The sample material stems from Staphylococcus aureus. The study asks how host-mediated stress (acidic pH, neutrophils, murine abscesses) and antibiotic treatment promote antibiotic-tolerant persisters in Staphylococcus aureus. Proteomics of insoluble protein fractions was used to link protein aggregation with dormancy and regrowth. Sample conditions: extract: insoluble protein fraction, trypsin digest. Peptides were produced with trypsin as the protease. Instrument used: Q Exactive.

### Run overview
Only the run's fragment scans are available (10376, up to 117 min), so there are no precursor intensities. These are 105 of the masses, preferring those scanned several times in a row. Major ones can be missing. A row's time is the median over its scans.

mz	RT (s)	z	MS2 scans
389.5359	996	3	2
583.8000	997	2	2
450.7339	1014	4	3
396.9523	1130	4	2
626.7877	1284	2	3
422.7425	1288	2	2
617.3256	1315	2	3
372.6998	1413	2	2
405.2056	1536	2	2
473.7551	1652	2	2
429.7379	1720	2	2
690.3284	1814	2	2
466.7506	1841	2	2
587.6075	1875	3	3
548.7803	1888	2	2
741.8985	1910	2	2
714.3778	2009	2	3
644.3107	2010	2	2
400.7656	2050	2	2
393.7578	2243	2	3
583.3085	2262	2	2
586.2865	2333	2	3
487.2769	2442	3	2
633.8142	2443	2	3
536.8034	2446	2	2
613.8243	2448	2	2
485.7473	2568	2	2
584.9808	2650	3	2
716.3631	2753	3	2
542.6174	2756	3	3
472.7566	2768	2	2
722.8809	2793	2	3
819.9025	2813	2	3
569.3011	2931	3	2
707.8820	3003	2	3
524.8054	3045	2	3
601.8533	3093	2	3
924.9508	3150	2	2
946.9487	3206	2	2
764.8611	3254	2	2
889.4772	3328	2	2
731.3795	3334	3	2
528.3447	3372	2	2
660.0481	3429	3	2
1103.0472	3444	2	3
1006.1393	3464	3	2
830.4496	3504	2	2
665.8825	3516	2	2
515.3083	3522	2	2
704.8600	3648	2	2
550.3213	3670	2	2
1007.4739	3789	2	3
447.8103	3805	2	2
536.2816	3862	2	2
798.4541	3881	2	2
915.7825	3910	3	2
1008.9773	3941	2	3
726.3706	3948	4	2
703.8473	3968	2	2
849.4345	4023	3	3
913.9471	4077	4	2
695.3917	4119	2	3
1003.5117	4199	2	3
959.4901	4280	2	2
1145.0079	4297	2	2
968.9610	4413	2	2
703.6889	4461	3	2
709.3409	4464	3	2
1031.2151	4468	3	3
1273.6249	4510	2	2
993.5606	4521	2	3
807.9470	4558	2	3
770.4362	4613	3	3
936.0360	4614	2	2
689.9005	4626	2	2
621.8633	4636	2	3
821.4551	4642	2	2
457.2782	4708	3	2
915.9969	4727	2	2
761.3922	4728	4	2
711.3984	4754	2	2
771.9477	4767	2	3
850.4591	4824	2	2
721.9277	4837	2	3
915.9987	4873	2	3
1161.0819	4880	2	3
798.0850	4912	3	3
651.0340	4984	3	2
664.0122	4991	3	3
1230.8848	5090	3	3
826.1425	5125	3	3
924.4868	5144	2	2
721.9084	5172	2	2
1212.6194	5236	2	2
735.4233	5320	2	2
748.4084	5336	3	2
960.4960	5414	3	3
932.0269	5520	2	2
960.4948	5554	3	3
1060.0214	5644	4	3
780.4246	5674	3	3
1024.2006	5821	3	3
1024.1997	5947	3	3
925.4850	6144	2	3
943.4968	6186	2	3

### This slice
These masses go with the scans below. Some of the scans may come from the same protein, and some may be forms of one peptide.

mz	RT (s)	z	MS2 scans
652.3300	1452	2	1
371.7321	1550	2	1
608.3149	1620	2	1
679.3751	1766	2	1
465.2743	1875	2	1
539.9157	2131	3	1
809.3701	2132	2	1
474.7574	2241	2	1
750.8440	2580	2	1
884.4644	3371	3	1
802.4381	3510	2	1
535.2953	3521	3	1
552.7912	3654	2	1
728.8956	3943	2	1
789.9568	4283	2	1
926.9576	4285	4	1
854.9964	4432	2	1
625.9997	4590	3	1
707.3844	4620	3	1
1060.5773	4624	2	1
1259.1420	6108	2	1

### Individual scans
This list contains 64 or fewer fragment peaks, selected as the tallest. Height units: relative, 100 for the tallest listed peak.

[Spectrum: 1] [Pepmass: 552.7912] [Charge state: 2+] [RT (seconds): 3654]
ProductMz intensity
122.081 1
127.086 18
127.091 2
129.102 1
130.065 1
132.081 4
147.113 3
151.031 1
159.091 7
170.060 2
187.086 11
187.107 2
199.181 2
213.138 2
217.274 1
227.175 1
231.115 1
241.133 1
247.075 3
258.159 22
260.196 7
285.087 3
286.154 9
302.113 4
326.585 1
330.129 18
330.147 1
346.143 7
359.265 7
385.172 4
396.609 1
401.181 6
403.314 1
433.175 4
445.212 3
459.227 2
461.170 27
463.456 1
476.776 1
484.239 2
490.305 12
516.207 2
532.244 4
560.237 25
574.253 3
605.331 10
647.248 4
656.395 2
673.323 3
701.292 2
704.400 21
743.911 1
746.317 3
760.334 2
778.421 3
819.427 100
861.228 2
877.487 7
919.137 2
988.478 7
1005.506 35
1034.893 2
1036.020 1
Peak labels:
129.102: y1-H2O
147.113: y1
159.091: imm. W
231.115: int MV
247.075: int DM
258.159: a2
260.196: y2
286.154: b2
302.113: int WD
330.129: int DVD
346.143: int VDM
359.265: y3
401.181: b3
445.212: int VDMV
459.227: int DMVI
461.170: int DVDM
490.305: y4
516.207: int WDVD
605.331: y5
704.400: y6
746.317: b6
819.427: y7
988.478: y8-NH3
1005.506: y8
Best match: VWDVDMVIK, 99%

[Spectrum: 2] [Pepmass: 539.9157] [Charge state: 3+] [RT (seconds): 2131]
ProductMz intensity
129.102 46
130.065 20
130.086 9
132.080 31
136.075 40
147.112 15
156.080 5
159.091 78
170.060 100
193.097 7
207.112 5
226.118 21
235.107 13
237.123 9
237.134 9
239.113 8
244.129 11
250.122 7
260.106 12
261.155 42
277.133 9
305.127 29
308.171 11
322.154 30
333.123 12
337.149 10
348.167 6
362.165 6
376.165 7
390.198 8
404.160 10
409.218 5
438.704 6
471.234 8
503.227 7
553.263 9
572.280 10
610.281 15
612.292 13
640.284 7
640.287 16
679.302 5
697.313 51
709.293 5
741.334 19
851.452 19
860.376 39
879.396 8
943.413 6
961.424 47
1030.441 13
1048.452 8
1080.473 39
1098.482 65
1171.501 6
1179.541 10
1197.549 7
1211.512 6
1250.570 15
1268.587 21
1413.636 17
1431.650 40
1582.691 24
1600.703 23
Peak labels:
129.102: y1-H2O
130.086: y1-NH3
136.075: imm. Y
147.112: y1
159.091: imm. W
207.112: int YA-CO
235.107: int YA
237.134: int VH
239.113: int HT
244.129: y2-NH3
261.155: y2
277.133: y4^2
308.171: int AVH
322.154: a2
390.198: y3
409.218: int AVHT
471.234: int YAVH
553.263: y4
610.281: y5
697.313: y6
860.376: y7
943.413: y8-H2O
961.424: y8
1080.473: y9-H2O
1098.482: y9
1179.541: y10-H2O
1197.549: y10
1250.570: y11-H2O
1268.587: y11
1413.636: y12-H2O
1431.650: y12
Best match: WYAVHTYSGYENK, 99%

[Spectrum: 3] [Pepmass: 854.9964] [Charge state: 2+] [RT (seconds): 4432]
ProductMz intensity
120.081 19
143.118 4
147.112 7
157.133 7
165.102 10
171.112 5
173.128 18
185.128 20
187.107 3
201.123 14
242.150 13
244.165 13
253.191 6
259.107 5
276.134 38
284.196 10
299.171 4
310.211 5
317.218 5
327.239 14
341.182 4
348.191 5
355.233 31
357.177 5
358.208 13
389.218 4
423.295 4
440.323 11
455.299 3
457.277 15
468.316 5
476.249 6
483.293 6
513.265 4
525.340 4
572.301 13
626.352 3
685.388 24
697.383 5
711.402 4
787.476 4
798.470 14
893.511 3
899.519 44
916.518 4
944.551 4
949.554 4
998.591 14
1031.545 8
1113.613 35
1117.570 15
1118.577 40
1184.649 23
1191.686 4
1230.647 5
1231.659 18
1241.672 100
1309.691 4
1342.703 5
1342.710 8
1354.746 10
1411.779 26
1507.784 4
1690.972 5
Peak labels:
143.118: int LG-CO
147.112: y1
157.133: a2
171.112: int LG
185.128: b2
242.150: int ALG
244.165: y2
284.196: int LGL
299.171: int GLGA
327.239: a4
341.182: y3-NH3
355.233: b4
357.177: int LGAD
358.208: y3
440.323: a5
457.277: y4
468.316: b5
525.340: b6
572.301: y5
685.388: y6
697.383: y14-H2O^2
711.402: b8
798.470: y7
893.511: b10-H2O
899.519: y8
998.591: y9
1113.613: y10
1184.649: y11
1241.672: y12
1354.746: y13
1411.779: y14
Best match: IALGLGADVTILDVNPK, 99%
Probably mixed in: SIFQISDEINELAVK, 2+, precursor 853.45. Ions: b2 201.123, y3 317.218, b3 348.191, b4 476.249, y10 1117.570, y11 1230.647

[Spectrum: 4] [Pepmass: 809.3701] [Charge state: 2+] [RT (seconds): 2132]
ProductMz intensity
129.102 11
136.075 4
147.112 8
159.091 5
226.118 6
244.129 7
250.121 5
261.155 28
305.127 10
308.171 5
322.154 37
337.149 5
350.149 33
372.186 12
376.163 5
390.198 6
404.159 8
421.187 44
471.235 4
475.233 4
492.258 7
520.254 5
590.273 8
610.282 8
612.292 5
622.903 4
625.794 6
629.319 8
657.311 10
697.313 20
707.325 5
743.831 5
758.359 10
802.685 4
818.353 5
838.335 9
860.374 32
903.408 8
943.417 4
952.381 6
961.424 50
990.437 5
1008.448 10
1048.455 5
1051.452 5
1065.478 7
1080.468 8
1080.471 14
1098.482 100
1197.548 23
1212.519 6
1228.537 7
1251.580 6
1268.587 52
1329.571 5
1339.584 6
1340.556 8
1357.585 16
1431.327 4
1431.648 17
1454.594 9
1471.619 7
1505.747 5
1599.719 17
The same neutral mass as scan 2, in a different charge state and at about the same time. Recurring here: scan 2's y5, y6, y7, y8, y9, y10, y11 and y12.
Peak labels:
129.102: y1-H2O
136.075: imm. Y
147.112: y1
159.091: imm. W
244.129: y2-NH3
261.155: y2
308.171: int AVH
322.154: a2
350.149: b2
372.186: y3-H2O
390.198: y3
421.187: b3
471.235: int YAVH
492.258: a4
520.254: b4
590.273: y10-H2O^2
610.282: y5
625.794: y11-H2O^2
629.319: a5
657.311: b5
697.313: y6
707.325: y12-H2O^2
758.359: b6
860.374: y7
903.408: b7-H2O
943.417: y8-H2O
961.424: y8
990.437: b8-H2O
1008.448: b8
1065.478: b9
1080.471: y9-H2O
1098.482: y9
1197.548: y10
1228.537: b10
1268.587: y11
1357.585: b11
1431.648: y12
1454.594: b12-NH3
1471.619: b12
Best match: WYAVHTYSGYENK, 99%

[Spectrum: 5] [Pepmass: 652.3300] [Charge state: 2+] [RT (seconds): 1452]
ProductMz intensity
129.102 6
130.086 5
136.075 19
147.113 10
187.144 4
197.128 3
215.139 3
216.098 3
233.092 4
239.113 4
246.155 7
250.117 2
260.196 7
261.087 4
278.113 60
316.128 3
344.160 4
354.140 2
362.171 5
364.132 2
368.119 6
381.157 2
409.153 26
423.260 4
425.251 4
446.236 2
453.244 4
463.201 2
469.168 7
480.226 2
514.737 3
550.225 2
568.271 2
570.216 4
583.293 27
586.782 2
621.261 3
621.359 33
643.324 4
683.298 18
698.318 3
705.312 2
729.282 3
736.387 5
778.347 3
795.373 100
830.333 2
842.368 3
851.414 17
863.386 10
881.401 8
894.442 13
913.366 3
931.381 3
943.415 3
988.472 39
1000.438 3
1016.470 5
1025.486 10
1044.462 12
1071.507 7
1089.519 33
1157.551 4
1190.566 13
Peak labels:
129.102: y1-H2O
130.086: y1-NH3
136.075: imm. Y
147.113: y1
187.144: a2
197.128: b2-H2O
215.139: b2
239.113: int TH
260.196: y2
344.160: int PTY-H2O
354.140: int THD
362.171: int PTY
368.119: int HDD
423.260: y3
425.251: a4
453.244: b4
469.168: int THDD
568.271: b5
586.782: y10-H2O^2
621.359: y5
643.324: precursor-H2O^2
683.298: b6
736.387: y6
851.414: y7
863.386: b8-H2O
881.401: b8
988.472: y8
1016.470: a9
1044.462: b9
1071.507: y9-H2O
1089.519: y9
1157.551: b10
1190.566: y10
Best match: ITTHDDPTYIK, 99%
Probably mixed in: YNMVPDHAEAR, 2+, precursor 651.80. Ions: y2 246.155, b2 278.113, b3 409.153, y4 446.236, y5 583.293, y6 698.318, y7 795.373, y8 894.442, y9 1025.486

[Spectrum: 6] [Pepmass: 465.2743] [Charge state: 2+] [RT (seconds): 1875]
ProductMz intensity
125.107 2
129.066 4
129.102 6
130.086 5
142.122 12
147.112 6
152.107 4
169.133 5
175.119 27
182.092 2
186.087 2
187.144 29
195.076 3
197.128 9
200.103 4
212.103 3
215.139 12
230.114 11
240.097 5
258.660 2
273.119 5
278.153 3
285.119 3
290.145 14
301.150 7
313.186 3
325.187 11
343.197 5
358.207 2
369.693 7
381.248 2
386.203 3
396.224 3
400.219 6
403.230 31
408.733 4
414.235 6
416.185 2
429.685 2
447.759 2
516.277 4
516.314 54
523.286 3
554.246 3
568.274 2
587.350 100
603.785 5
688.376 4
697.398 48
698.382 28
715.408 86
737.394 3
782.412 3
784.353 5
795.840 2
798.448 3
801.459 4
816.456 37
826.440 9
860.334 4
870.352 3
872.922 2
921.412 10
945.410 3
Peak labels:
175.119: y1
187.144: a2
197.128: b2-H2O
200.103: int QA
212.103: int TQ-H2O
215.139: b2
230.114: int TQ
258.660: y4^2
273.119: y2-NH3
290.145: y2
301.150: int TQA
313.186: int QAL
325.187: b3-H2O
343.197: b3
358.207: y6^2
386.203: y3-NH3
396.224: b4-H2O
400.219: y7-NH3^2
403.230: y3
408.733: y7^2
414.235: b4
516.314: y4
587.350: y5
697.398: y6-H2O
698.382: y6-NH3
715.408: y6
798.448: y7-H2O
816.456: y7
Best match: LTQALIDR, 99%

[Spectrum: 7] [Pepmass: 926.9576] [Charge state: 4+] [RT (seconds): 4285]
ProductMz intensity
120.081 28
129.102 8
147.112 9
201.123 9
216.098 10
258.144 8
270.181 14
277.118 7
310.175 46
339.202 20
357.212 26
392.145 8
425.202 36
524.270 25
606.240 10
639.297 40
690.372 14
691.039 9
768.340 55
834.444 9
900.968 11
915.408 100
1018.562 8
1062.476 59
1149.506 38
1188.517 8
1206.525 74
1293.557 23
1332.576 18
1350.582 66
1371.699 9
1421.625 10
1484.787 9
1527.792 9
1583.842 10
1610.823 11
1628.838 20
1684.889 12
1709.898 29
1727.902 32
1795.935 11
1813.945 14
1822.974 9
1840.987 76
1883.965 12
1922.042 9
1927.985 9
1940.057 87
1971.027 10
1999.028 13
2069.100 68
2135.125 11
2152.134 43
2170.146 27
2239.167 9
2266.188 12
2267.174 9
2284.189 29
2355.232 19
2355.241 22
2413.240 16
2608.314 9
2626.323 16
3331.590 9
Peak labels:
120.081: imm. F
129.102: a2
147.112: y1
201.123: int LS
216.098: int TN
258.144: int GLS
270.181: b3
277.118: int FE
310.175: y2
339.202: b4-H2O
357.212: b4
392.145: int FED
425.202: y3
524.270: y4
639.297: y5
690.372: b21^3
768.340: y6
834.444: b9
915.408: y7
1018.562: b11
1062.476: y8
1149.506: y9
1188.517: y10-H2O
1206.525: y10
1293.557: y11
1332.576: y12-H2O
1350.582: y12
1421.625: y13
1527.792: b16
1610.823: b17-H2O
1628.838: b17
1709.898: b18-H2O
1727.902: b18
1822.974: b19-H2O
1840.987: b19
1922.042: b20-H2O
1940.057: b20
2069.100: b21
2152.134: b22-H2O
2170.146: b22
2266.188: b23-H2O
2267.174: b23-NH3
2284.189: b23
2355.232: b24
2626.323: b28-NH3
3331.590: y32-NH3
Best match: VGLSPSGVHALVESGHTVLVETNAGSGSFFEDVDYK, 99%

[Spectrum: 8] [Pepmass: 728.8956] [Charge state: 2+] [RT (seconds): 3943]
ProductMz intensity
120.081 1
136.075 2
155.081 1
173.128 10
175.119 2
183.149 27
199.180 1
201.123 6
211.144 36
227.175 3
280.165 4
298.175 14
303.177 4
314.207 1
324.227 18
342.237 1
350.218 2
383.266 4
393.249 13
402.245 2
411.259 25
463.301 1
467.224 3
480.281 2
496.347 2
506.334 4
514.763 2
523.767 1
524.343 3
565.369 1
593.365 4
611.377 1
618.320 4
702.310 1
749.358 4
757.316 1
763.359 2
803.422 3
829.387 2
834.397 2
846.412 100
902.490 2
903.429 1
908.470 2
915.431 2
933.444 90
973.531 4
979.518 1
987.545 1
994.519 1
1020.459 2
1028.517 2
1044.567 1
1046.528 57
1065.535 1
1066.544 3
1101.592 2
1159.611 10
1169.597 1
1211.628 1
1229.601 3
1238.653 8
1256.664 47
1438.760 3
Peak labels:
173.128: a2
175.119: y1
183.149: int LP-CO
199.180: int LL-CO
201.123: b2
211.144: int LP
227.175: int LL
280.165: b3-H2O
298.175: b3
303.177: y3
314.207: int LLS
324.227: int LPL
383.266: a4
393.249: b4-H2O
402.245: y4
411.259: b4
467.224: y9^2
496.347: a5
506.334: b5-H2O
514.763: y10-H2O^2
523.767: y10^2
524.343: b5
593.365: b6-H2O
611.377: b6
618.320: y6
749.358: y7
829.387: y8-NH3
846.412: y8
915.431: y9-H2O
933.444: y9
1028.517: y10-H2O
1046.528: y10
1159.611: y11
1238.653: y12-H2O
1256.664: y12
Best match: SLPLLSPMSEVAGR, 99%

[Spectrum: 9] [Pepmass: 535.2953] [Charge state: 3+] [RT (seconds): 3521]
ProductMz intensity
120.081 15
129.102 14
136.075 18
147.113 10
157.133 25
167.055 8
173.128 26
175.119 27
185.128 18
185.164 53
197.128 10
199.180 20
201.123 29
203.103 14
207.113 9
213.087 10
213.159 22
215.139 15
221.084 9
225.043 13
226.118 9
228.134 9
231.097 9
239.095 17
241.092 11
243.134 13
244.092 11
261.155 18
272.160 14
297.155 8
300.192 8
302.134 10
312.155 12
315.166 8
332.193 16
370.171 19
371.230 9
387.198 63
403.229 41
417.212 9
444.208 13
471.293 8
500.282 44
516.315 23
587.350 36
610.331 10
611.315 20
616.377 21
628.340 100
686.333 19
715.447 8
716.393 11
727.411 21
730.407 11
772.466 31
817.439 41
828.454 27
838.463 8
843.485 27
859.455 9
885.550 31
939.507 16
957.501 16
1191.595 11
Peak labels:
136.075: imm. Y
175.119: y1
185.164: a2
213.159: b2
272.160: int SIA
300.192: b3
370.171: y3-NH3
387.198: y3
500.282: y4
610.331: y5-H2O
611.315: y5-NH3
628.340: y5
727.411: y6
828.454: y7
859.455: b8-H2O
957.501: y8
1191.595: y10
Best match: VISIAYETVQLPDR, 99%

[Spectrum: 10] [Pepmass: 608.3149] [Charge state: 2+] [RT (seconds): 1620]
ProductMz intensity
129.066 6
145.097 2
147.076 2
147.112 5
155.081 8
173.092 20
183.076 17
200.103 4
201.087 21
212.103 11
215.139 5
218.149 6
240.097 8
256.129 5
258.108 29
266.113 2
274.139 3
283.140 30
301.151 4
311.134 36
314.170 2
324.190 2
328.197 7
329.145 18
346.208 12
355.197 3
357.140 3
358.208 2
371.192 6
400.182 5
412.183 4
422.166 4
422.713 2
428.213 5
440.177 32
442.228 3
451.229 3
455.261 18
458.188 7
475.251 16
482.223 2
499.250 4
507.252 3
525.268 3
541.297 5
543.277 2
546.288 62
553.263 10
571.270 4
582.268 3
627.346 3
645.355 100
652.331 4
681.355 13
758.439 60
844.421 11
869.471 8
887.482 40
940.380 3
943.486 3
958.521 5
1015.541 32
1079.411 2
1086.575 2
Peak labels:
129.066: int AG
147.112: y1
173.092: a2
183.076: b2-H2O
200.103: int QA
201.087: b2
218.149: y2
240.097: b3-H2O
258.108: b3
301.151: a4
311.134: b4-H2O
314.170: int AEI
328.197: y3-H2O
329.145: b4
346.208: y3
371.192: int GAEI
400.182: int AEQA
428.213: int VAEQ
440.177: b5-H2O
458.188: b5
475.251: y4
543.277: a6
546.288: y5
553.263: b6-H2O
571.270: b6
627.346: y6-H2O
645.355: y6
652.331: b7-H2O
758.439: y7
869.471: y8-H2O
887.482: y8
958.521: y9
1015.541: y10
1086.575: y11
Best match: EAGAEIVAEQAK, 99%

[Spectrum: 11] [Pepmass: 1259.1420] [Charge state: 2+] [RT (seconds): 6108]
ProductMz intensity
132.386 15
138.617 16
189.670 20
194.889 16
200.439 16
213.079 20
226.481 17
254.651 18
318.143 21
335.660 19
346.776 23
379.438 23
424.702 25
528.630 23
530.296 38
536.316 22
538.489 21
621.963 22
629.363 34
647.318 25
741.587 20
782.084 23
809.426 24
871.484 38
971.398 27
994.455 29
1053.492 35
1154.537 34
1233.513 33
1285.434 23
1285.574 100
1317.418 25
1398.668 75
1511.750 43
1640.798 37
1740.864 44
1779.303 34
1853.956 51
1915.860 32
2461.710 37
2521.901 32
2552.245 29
Peak labels:
318.143: int PGY
530.296: int PGYVL
536.316: y4
629.363: int PGYVLV
647.318: b6-H2O
809.426: y6
1053.492: y8
1154.537: y9
1285.574: y10
1398.668: y11
1511.750: y12
1640.798: y13
Best match: TFPGYVLVELIMTDESWYVVR, 90%

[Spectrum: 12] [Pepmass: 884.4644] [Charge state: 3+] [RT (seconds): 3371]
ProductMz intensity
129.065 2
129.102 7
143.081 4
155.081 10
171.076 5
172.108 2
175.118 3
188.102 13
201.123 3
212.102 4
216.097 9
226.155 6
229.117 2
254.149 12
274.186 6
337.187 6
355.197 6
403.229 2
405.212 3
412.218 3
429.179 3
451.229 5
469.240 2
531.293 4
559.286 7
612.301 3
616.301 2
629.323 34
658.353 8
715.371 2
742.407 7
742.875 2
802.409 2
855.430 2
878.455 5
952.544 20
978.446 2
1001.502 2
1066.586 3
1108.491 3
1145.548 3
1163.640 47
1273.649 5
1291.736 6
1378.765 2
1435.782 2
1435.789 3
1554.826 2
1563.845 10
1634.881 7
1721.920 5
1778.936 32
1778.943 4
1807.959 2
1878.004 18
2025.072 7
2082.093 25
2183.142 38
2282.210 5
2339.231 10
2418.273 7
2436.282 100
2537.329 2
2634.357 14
Peak labels:
129.065: int AG
155.081: int PG
175.118: y1
188.102: a2
201.123: int VT
212.102: int PN
216.097: b2
226.155: int KP
229.117: int EV
254.149: int PGV
274.186: y2
355.197: int TPGV
403.229: y3
405.212: int VTGF
412.218: int PGVTG
451.229: b5-H2O
469.240: b5
559.286: int PGVTGF
612.301: y5-NH3
629.323: y5
742.407: y6
855.430: b9-H2O
878.455: precursor-H2O^3
952.544: y8
1066.586: y9
1145.548: b13
1163.640: y10
1291.736: y11
1378.765: y12
1435.789: y13
1563.845: y15
1634.881: y16
1721.920: y17
1778.943: y18
1878.004: y19
2025.072: y20
2082.093: y21
2183.142: y22
2282.210: y23
2339.231: y24
2418.273: y25-H2O
2436.282: y25
2537.329: y26
Best match: NTPGVTGFVGSAGAGSKPNPLLPEEVR, 99%

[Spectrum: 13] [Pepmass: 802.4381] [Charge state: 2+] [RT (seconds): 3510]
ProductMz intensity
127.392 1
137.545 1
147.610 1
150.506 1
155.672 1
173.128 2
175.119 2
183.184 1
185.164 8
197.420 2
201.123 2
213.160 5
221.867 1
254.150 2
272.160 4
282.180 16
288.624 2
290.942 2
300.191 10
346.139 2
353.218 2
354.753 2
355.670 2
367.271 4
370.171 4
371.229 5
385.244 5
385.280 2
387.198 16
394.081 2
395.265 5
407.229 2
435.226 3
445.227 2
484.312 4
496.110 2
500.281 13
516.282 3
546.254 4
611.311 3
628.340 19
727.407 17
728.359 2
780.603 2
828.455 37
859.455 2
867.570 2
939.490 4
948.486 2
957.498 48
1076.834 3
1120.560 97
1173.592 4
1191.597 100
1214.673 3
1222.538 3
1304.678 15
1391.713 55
The same neutral mass as scan 9, in a different charge state and at about the same time. The peaks in common include scan 9's y1, y3, y4, y5, y6, y7, y8 and y10.
Peak labels:
173.128: int IS-CO
175.119: y1
185.164: a2
201.123: int IS
213.160: b2
254.150: int SIA-H2O
272.160: int SIA
282.180: b3-H2O
300.191: b3
370.171: y3-NH3
385.244: int ISIA
387.198: y3
395.265: b4-H2O
435.226: int SIAY
484.312: b5
500.281: y4
611.311: y5-NH3
628.340: y5
727.407: y6
828.455: y7
859.455: b8-H2O
939.490: y8-H2O
957.498: y8
1120.560: y9
1173.592: y10-H2O
1191.597: y10
1304.678: y11
1391.713: y12
Best match: VISIAYETVQLPDR, 99%

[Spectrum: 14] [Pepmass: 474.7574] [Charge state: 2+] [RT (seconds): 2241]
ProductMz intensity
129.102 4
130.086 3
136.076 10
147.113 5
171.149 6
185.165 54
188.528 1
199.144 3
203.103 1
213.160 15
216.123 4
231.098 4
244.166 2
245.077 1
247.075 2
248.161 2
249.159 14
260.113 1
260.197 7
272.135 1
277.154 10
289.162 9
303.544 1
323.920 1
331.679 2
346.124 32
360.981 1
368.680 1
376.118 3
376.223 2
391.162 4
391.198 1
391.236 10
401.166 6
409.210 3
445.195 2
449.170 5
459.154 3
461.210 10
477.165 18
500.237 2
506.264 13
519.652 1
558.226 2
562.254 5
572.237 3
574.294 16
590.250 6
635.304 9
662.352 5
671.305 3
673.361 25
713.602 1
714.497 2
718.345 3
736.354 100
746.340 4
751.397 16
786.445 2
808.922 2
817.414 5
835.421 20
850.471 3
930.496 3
Peak labels:
129.102: y1-H2O
130.086: y1-NH3
147.113: y1
185.165: a2
203.103: int TE-CO
213.160: b2
231.098: int TE
245.077: int ED
247.075: int DM
260.197: y2
346.124: int TED
368.680: y6^2
376.118: int EDM
391.236: y3
409.210: y7-H2O^2
445.195: int VTED
477.165: int TEDM
506.264: y4
635.304: y5
671.305: b6-H2O
718.345: y6-H2O
736.354: y6
817.414: y7-H2O
835.421: y7
Best match: LVTEDMIK, 99%

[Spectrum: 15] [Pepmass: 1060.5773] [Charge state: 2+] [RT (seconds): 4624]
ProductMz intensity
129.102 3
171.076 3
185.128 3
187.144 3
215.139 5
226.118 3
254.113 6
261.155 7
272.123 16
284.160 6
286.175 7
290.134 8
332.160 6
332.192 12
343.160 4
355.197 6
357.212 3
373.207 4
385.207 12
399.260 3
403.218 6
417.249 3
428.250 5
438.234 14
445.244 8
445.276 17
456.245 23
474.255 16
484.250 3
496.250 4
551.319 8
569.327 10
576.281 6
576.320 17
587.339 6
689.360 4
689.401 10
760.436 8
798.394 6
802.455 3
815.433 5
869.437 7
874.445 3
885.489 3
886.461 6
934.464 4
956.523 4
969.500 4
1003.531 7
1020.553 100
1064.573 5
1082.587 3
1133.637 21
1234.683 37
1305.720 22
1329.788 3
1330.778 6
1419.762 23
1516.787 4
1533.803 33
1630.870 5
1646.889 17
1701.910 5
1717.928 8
Peak labels:
129.102: y1-H2O
171.076: b2-H2O
185.128: int LA
187.144: int TL-CO
215.139: int TL
261.155: y2
272.123: b3-H2O
286.175: int TLA
290.134: b3
332.160: int PYA
332.192: y3
373.207: int STLA
385.207: b4-H2O
399.260: int TLAL
403.218: b4
428.250: y4-NH3
445.244: int LPYA
445.276: y4
456.245: b5-H2O
474.255: b5
569.327: b6-H2O
576.281: int PYALM
576.320: y5
587.339: b6
689.401: y6
760.436: y7
798.394: b8-NH3
869.437: b9-NH3
886.461: b9
969.500: b10-H2O
1003.531: y9-NH3
1020.553: y9
1082.587: b11-H2O
1133.637: y10
1234.683: y11
1305.720: y12
1419.762: y13
1516.787: y14-NH3
1533.803: y14
1646.889: y15
1717.928: y16
Best match: TSTLALNNATLPYALMLANK, 99%

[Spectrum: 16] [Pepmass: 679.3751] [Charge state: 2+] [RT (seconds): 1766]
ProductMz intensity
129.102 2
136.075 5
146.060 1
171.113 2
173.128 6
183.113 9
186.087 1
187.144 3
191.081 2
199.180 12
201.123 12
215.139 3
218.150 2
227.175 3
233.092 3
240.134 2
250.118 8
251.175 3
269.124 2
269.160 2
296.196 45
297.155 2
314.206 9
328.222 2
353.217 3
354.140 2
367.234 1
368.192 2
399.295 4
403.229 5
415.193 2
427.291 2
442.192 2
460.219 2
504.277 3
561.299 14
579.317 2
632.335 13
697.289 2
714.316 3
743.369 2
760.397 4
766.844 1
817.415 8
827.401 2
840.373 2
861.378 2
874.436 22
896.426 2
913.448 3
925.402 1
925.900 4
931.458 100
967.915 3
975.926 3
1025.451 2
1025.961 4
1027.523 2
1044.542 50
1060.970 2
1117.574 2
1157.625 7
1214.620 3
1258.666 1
Peak labels:
129.102: y1-H2O
171.113: int IG
173.128: a2
183.113: b2-H2O
186.087: int GQ
187.144: int TI-CO
199.180: int II-CO
201.123: b2
215.139: int TI
218.150: y2
227.175: int II
296.196: b3-H2O
314.206: b3
328.222: int TII
399.295: a4
403.229: y4
427.291: b4
504.277: y5
561.299: y6
579.317: y13^2
632.335: y7
743.369: y8-NH3
760.397: y8
817.415: y9
874.436: y10
913.448: y11-H2O
931.458: y11
1027.523: y12-NH3
1044.542: y12
1157.625: y13
1258.666: y14
Best match: VTIIGGGQAGTNAAK, 99%

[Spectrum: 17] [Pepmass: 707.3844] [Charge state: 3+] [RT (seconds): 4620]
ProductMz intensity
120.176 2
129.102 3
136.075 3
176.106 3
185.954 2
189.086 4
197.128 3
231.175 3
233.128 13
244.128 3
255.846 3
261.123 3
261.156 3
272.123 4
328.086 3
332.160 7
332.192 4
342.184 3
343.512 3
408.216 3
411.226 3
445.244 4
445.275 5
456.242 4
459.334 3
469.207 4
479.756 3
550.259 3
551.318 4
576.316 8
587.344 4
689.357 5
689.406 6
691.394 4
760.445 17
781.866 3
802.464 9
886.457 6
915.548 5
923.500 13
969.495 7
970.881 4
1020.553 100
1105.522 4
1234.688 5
The same neutral mass as scan 15, in a different charge state and at about the same time. The peaks in common include scan 15's y2, y3, y4, y5, y6, y7, y9 and y11.
Peak labels:
129.102: y1-H2O
136.075: imm. Y
189.086: b2
233.128: int PY-CO
244.128: y2-NH3
261.123: int PY
261.156: y2
272.123: b3-H2O
332.160: int PYA
332.192: y3
445.244: int LPYA
445.275: y4
456.242: b5-H2O
576.316: y5
587.344: b6
689.406: y6
760.445: y7
886.457: b9
923.500: y8
969.495: b10-H2O
1020.553: y9
1234.688: y11
Best match: TSTLALNNATLPYALMLANK, 99%

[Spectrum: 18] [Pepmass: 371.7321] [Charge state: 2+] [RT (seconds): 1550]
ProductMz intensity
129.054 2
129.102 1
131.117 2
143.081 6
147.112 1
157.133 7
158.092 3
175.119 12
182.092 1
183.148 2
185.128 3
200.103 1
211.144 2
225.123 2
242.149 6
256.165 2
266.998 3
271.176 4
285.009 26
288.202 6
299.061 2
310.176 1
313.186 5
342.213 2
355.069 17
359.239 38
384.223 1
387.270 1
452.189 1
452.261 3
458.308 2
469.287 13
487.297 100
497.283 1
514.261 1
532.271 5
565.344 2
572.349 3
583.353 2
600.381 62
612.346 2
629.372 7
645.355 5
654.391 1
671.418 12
Peak labels:
158.092: y1-NH3
175.119: y1
271.176: y2-NH3
288.202: y2
387.270: y3
458.308: y4
572.349: y5
612.346: y6-NH3
629.372: y6
Best match: LGNAVLR, 80%; else LGGGGLIR, 5%
Another sequence also explains some of the peaks.

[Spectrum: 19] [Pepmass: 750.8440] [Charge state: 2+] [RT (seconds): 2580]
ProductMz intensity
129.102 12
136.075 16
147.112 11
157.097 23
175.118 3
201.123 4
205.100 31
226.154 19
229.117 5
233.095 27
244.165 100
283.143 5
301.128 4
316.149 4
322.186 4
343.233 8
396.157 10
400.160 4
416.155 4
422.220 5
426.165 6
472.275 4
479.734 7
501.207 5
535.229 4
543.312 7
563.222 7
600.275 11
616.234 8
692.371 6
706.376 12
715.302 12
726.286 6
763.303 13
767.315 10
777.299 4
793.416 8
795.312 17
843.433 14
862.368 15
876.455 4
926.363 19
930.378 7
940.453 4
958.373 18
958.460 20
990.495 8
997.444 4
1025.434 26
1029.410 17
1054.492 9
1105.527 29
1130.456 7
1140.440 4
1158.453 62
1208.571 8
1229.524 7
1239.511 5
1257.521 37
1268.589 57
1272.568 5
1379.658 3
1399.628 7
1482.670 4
Peak labels:
175.118: y1
201.123: a2
229.117: b2
316.149: b3
322.186: y2
692.371: y5
793.416: y6
876.455: y7-CH4SO
940.453: y7
990.495: y8-CH4SO
1054.492: y8
1208.571: y10-CH4SO
1272.568: y10
Best match: VESMNM(+15.99)TEQIFR, 90%

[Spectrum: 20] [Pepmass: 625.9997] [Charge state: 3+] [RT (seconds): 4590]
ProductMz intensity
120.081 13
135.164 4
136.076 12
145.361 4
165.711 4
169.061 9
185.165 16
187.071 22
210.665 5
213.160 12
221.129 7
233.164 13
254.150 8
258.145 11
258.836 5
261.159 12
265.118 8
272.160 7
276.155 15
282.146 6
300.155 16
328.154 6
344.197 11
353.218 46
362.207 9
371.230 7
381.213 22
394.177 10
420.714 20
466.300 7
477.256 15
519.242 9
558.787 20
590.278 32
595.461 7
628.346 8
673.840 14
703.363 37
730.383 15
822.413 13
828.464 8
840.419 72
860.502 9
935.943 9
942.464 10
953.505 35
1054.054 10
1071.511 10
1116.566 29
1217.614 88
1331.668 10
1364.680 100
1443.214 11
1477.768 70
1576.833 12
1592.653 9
Peak labels:
120.081: imm. F
136.076: imm. Y
169.061: b2-H2O
185.165: int LV-CO
187.071: b2
213.160: int LV
233.164: int LF-CO
258.145: y2-H2O
261.159: int LF
265.118: int TY
272.160: a3
276.155: y2
282.146: b3-H2O
300.155: b3
344.197: int LFT-H2O
362.207: int LFT
381.213: b4-H2O
420.714: y7^2
477.256: y8^2
519.242: y4
558.787: y9^2
590.278: y5
673.840: y11-H2O^2
703.363: y6
730.383: y12-H2O^2
822.413: y7-H2O
840.419: y7
953.505: y8
1116.566: y9
1217.614: y10
1364.680: y11
1477.768: y12
1576.833: y13
Best match: EGLVLFTYLHLANEEK, 99%

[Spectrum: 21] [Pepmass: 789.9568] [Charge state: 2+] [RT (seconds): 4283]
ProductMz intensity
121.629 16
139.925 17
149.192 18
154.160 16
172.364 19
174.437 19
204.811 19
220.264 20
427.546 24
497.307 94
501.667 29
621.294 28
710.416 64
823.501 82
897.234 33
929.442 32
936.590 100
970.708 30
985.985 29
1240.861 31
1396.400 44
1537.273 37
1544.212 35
Peak labels:
497.307: y5
710.416: y8
823.501: y9
936.590: y10
Best match: LNGGMGILLGGVPGVPK, 90%

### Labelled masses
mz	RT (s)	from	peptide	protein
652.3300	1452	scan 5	ITTHDDPTYIK	ald2
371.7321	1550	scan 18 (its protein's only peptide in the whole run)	LGNAVLR (uncertain)	rnpA, if the peptide is right (rests on one peptide)
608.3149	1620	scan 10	EAGAEIVAEQAK	ald2
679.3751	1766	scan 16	VTIIGGGQAGTNAAK	ald2
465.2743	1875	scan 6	LTQALIDR	ald2
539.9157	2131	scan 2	WYAVHTYSGYENK	nusG
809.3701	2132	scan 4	WYAVHTYSGYENK	nusG
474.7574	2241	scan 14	LVTEDMIK	ald2
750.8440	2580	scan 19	VESMNM(+15.99)TEQIFR	nusG
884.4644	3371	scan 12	NTPGVTGFVGSAGAGSKPNPLLPEEVR	nusG
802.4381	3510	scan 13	VISIAYETVQLPDR	ald2
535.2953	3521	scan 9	VISIAYETVQLPDR	ald2
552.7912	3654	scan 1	VWDVDMVIK	ald2
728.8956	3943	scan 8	SLPLLSPMSEVAGR	a variant or close relative of ald2
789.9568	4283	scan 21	LNGGMGILLGGVPGVPK	ald2
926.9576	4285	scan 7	VGLSPSGVHALVESGHTVLVETNAGSGSFFEDVDYK	ald2
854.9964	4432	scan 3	IALGLGADVTILDVNPK	ald2
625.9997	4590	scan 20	EGLVLFTYLHLANEEK	ald2
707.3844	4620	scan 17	TSTLALNNATLPYALMLANK	ald2
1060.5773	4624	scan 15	TSTLALNNATLPYALMLANK	ald2
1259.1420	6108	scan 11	TFPGYVLVELIMTDESWYVVR	nusG

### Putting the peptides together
- Scans 1, 3, 5, 6, 7, 8, 9, 10, 13, 14, 15, 16, 17, 20 and 21: 13 peptides of Alanine dehydrogenase 2 (ald2, Q931P7) or of its close relatives.
- Scans 2, 4, 11, 12 and 19: 4 peptides of Transcription termination/antitermination protein NusG (nusG, P0A095). These scans cover residues 10-22, 31-42 and 65-112 of its 182 residues.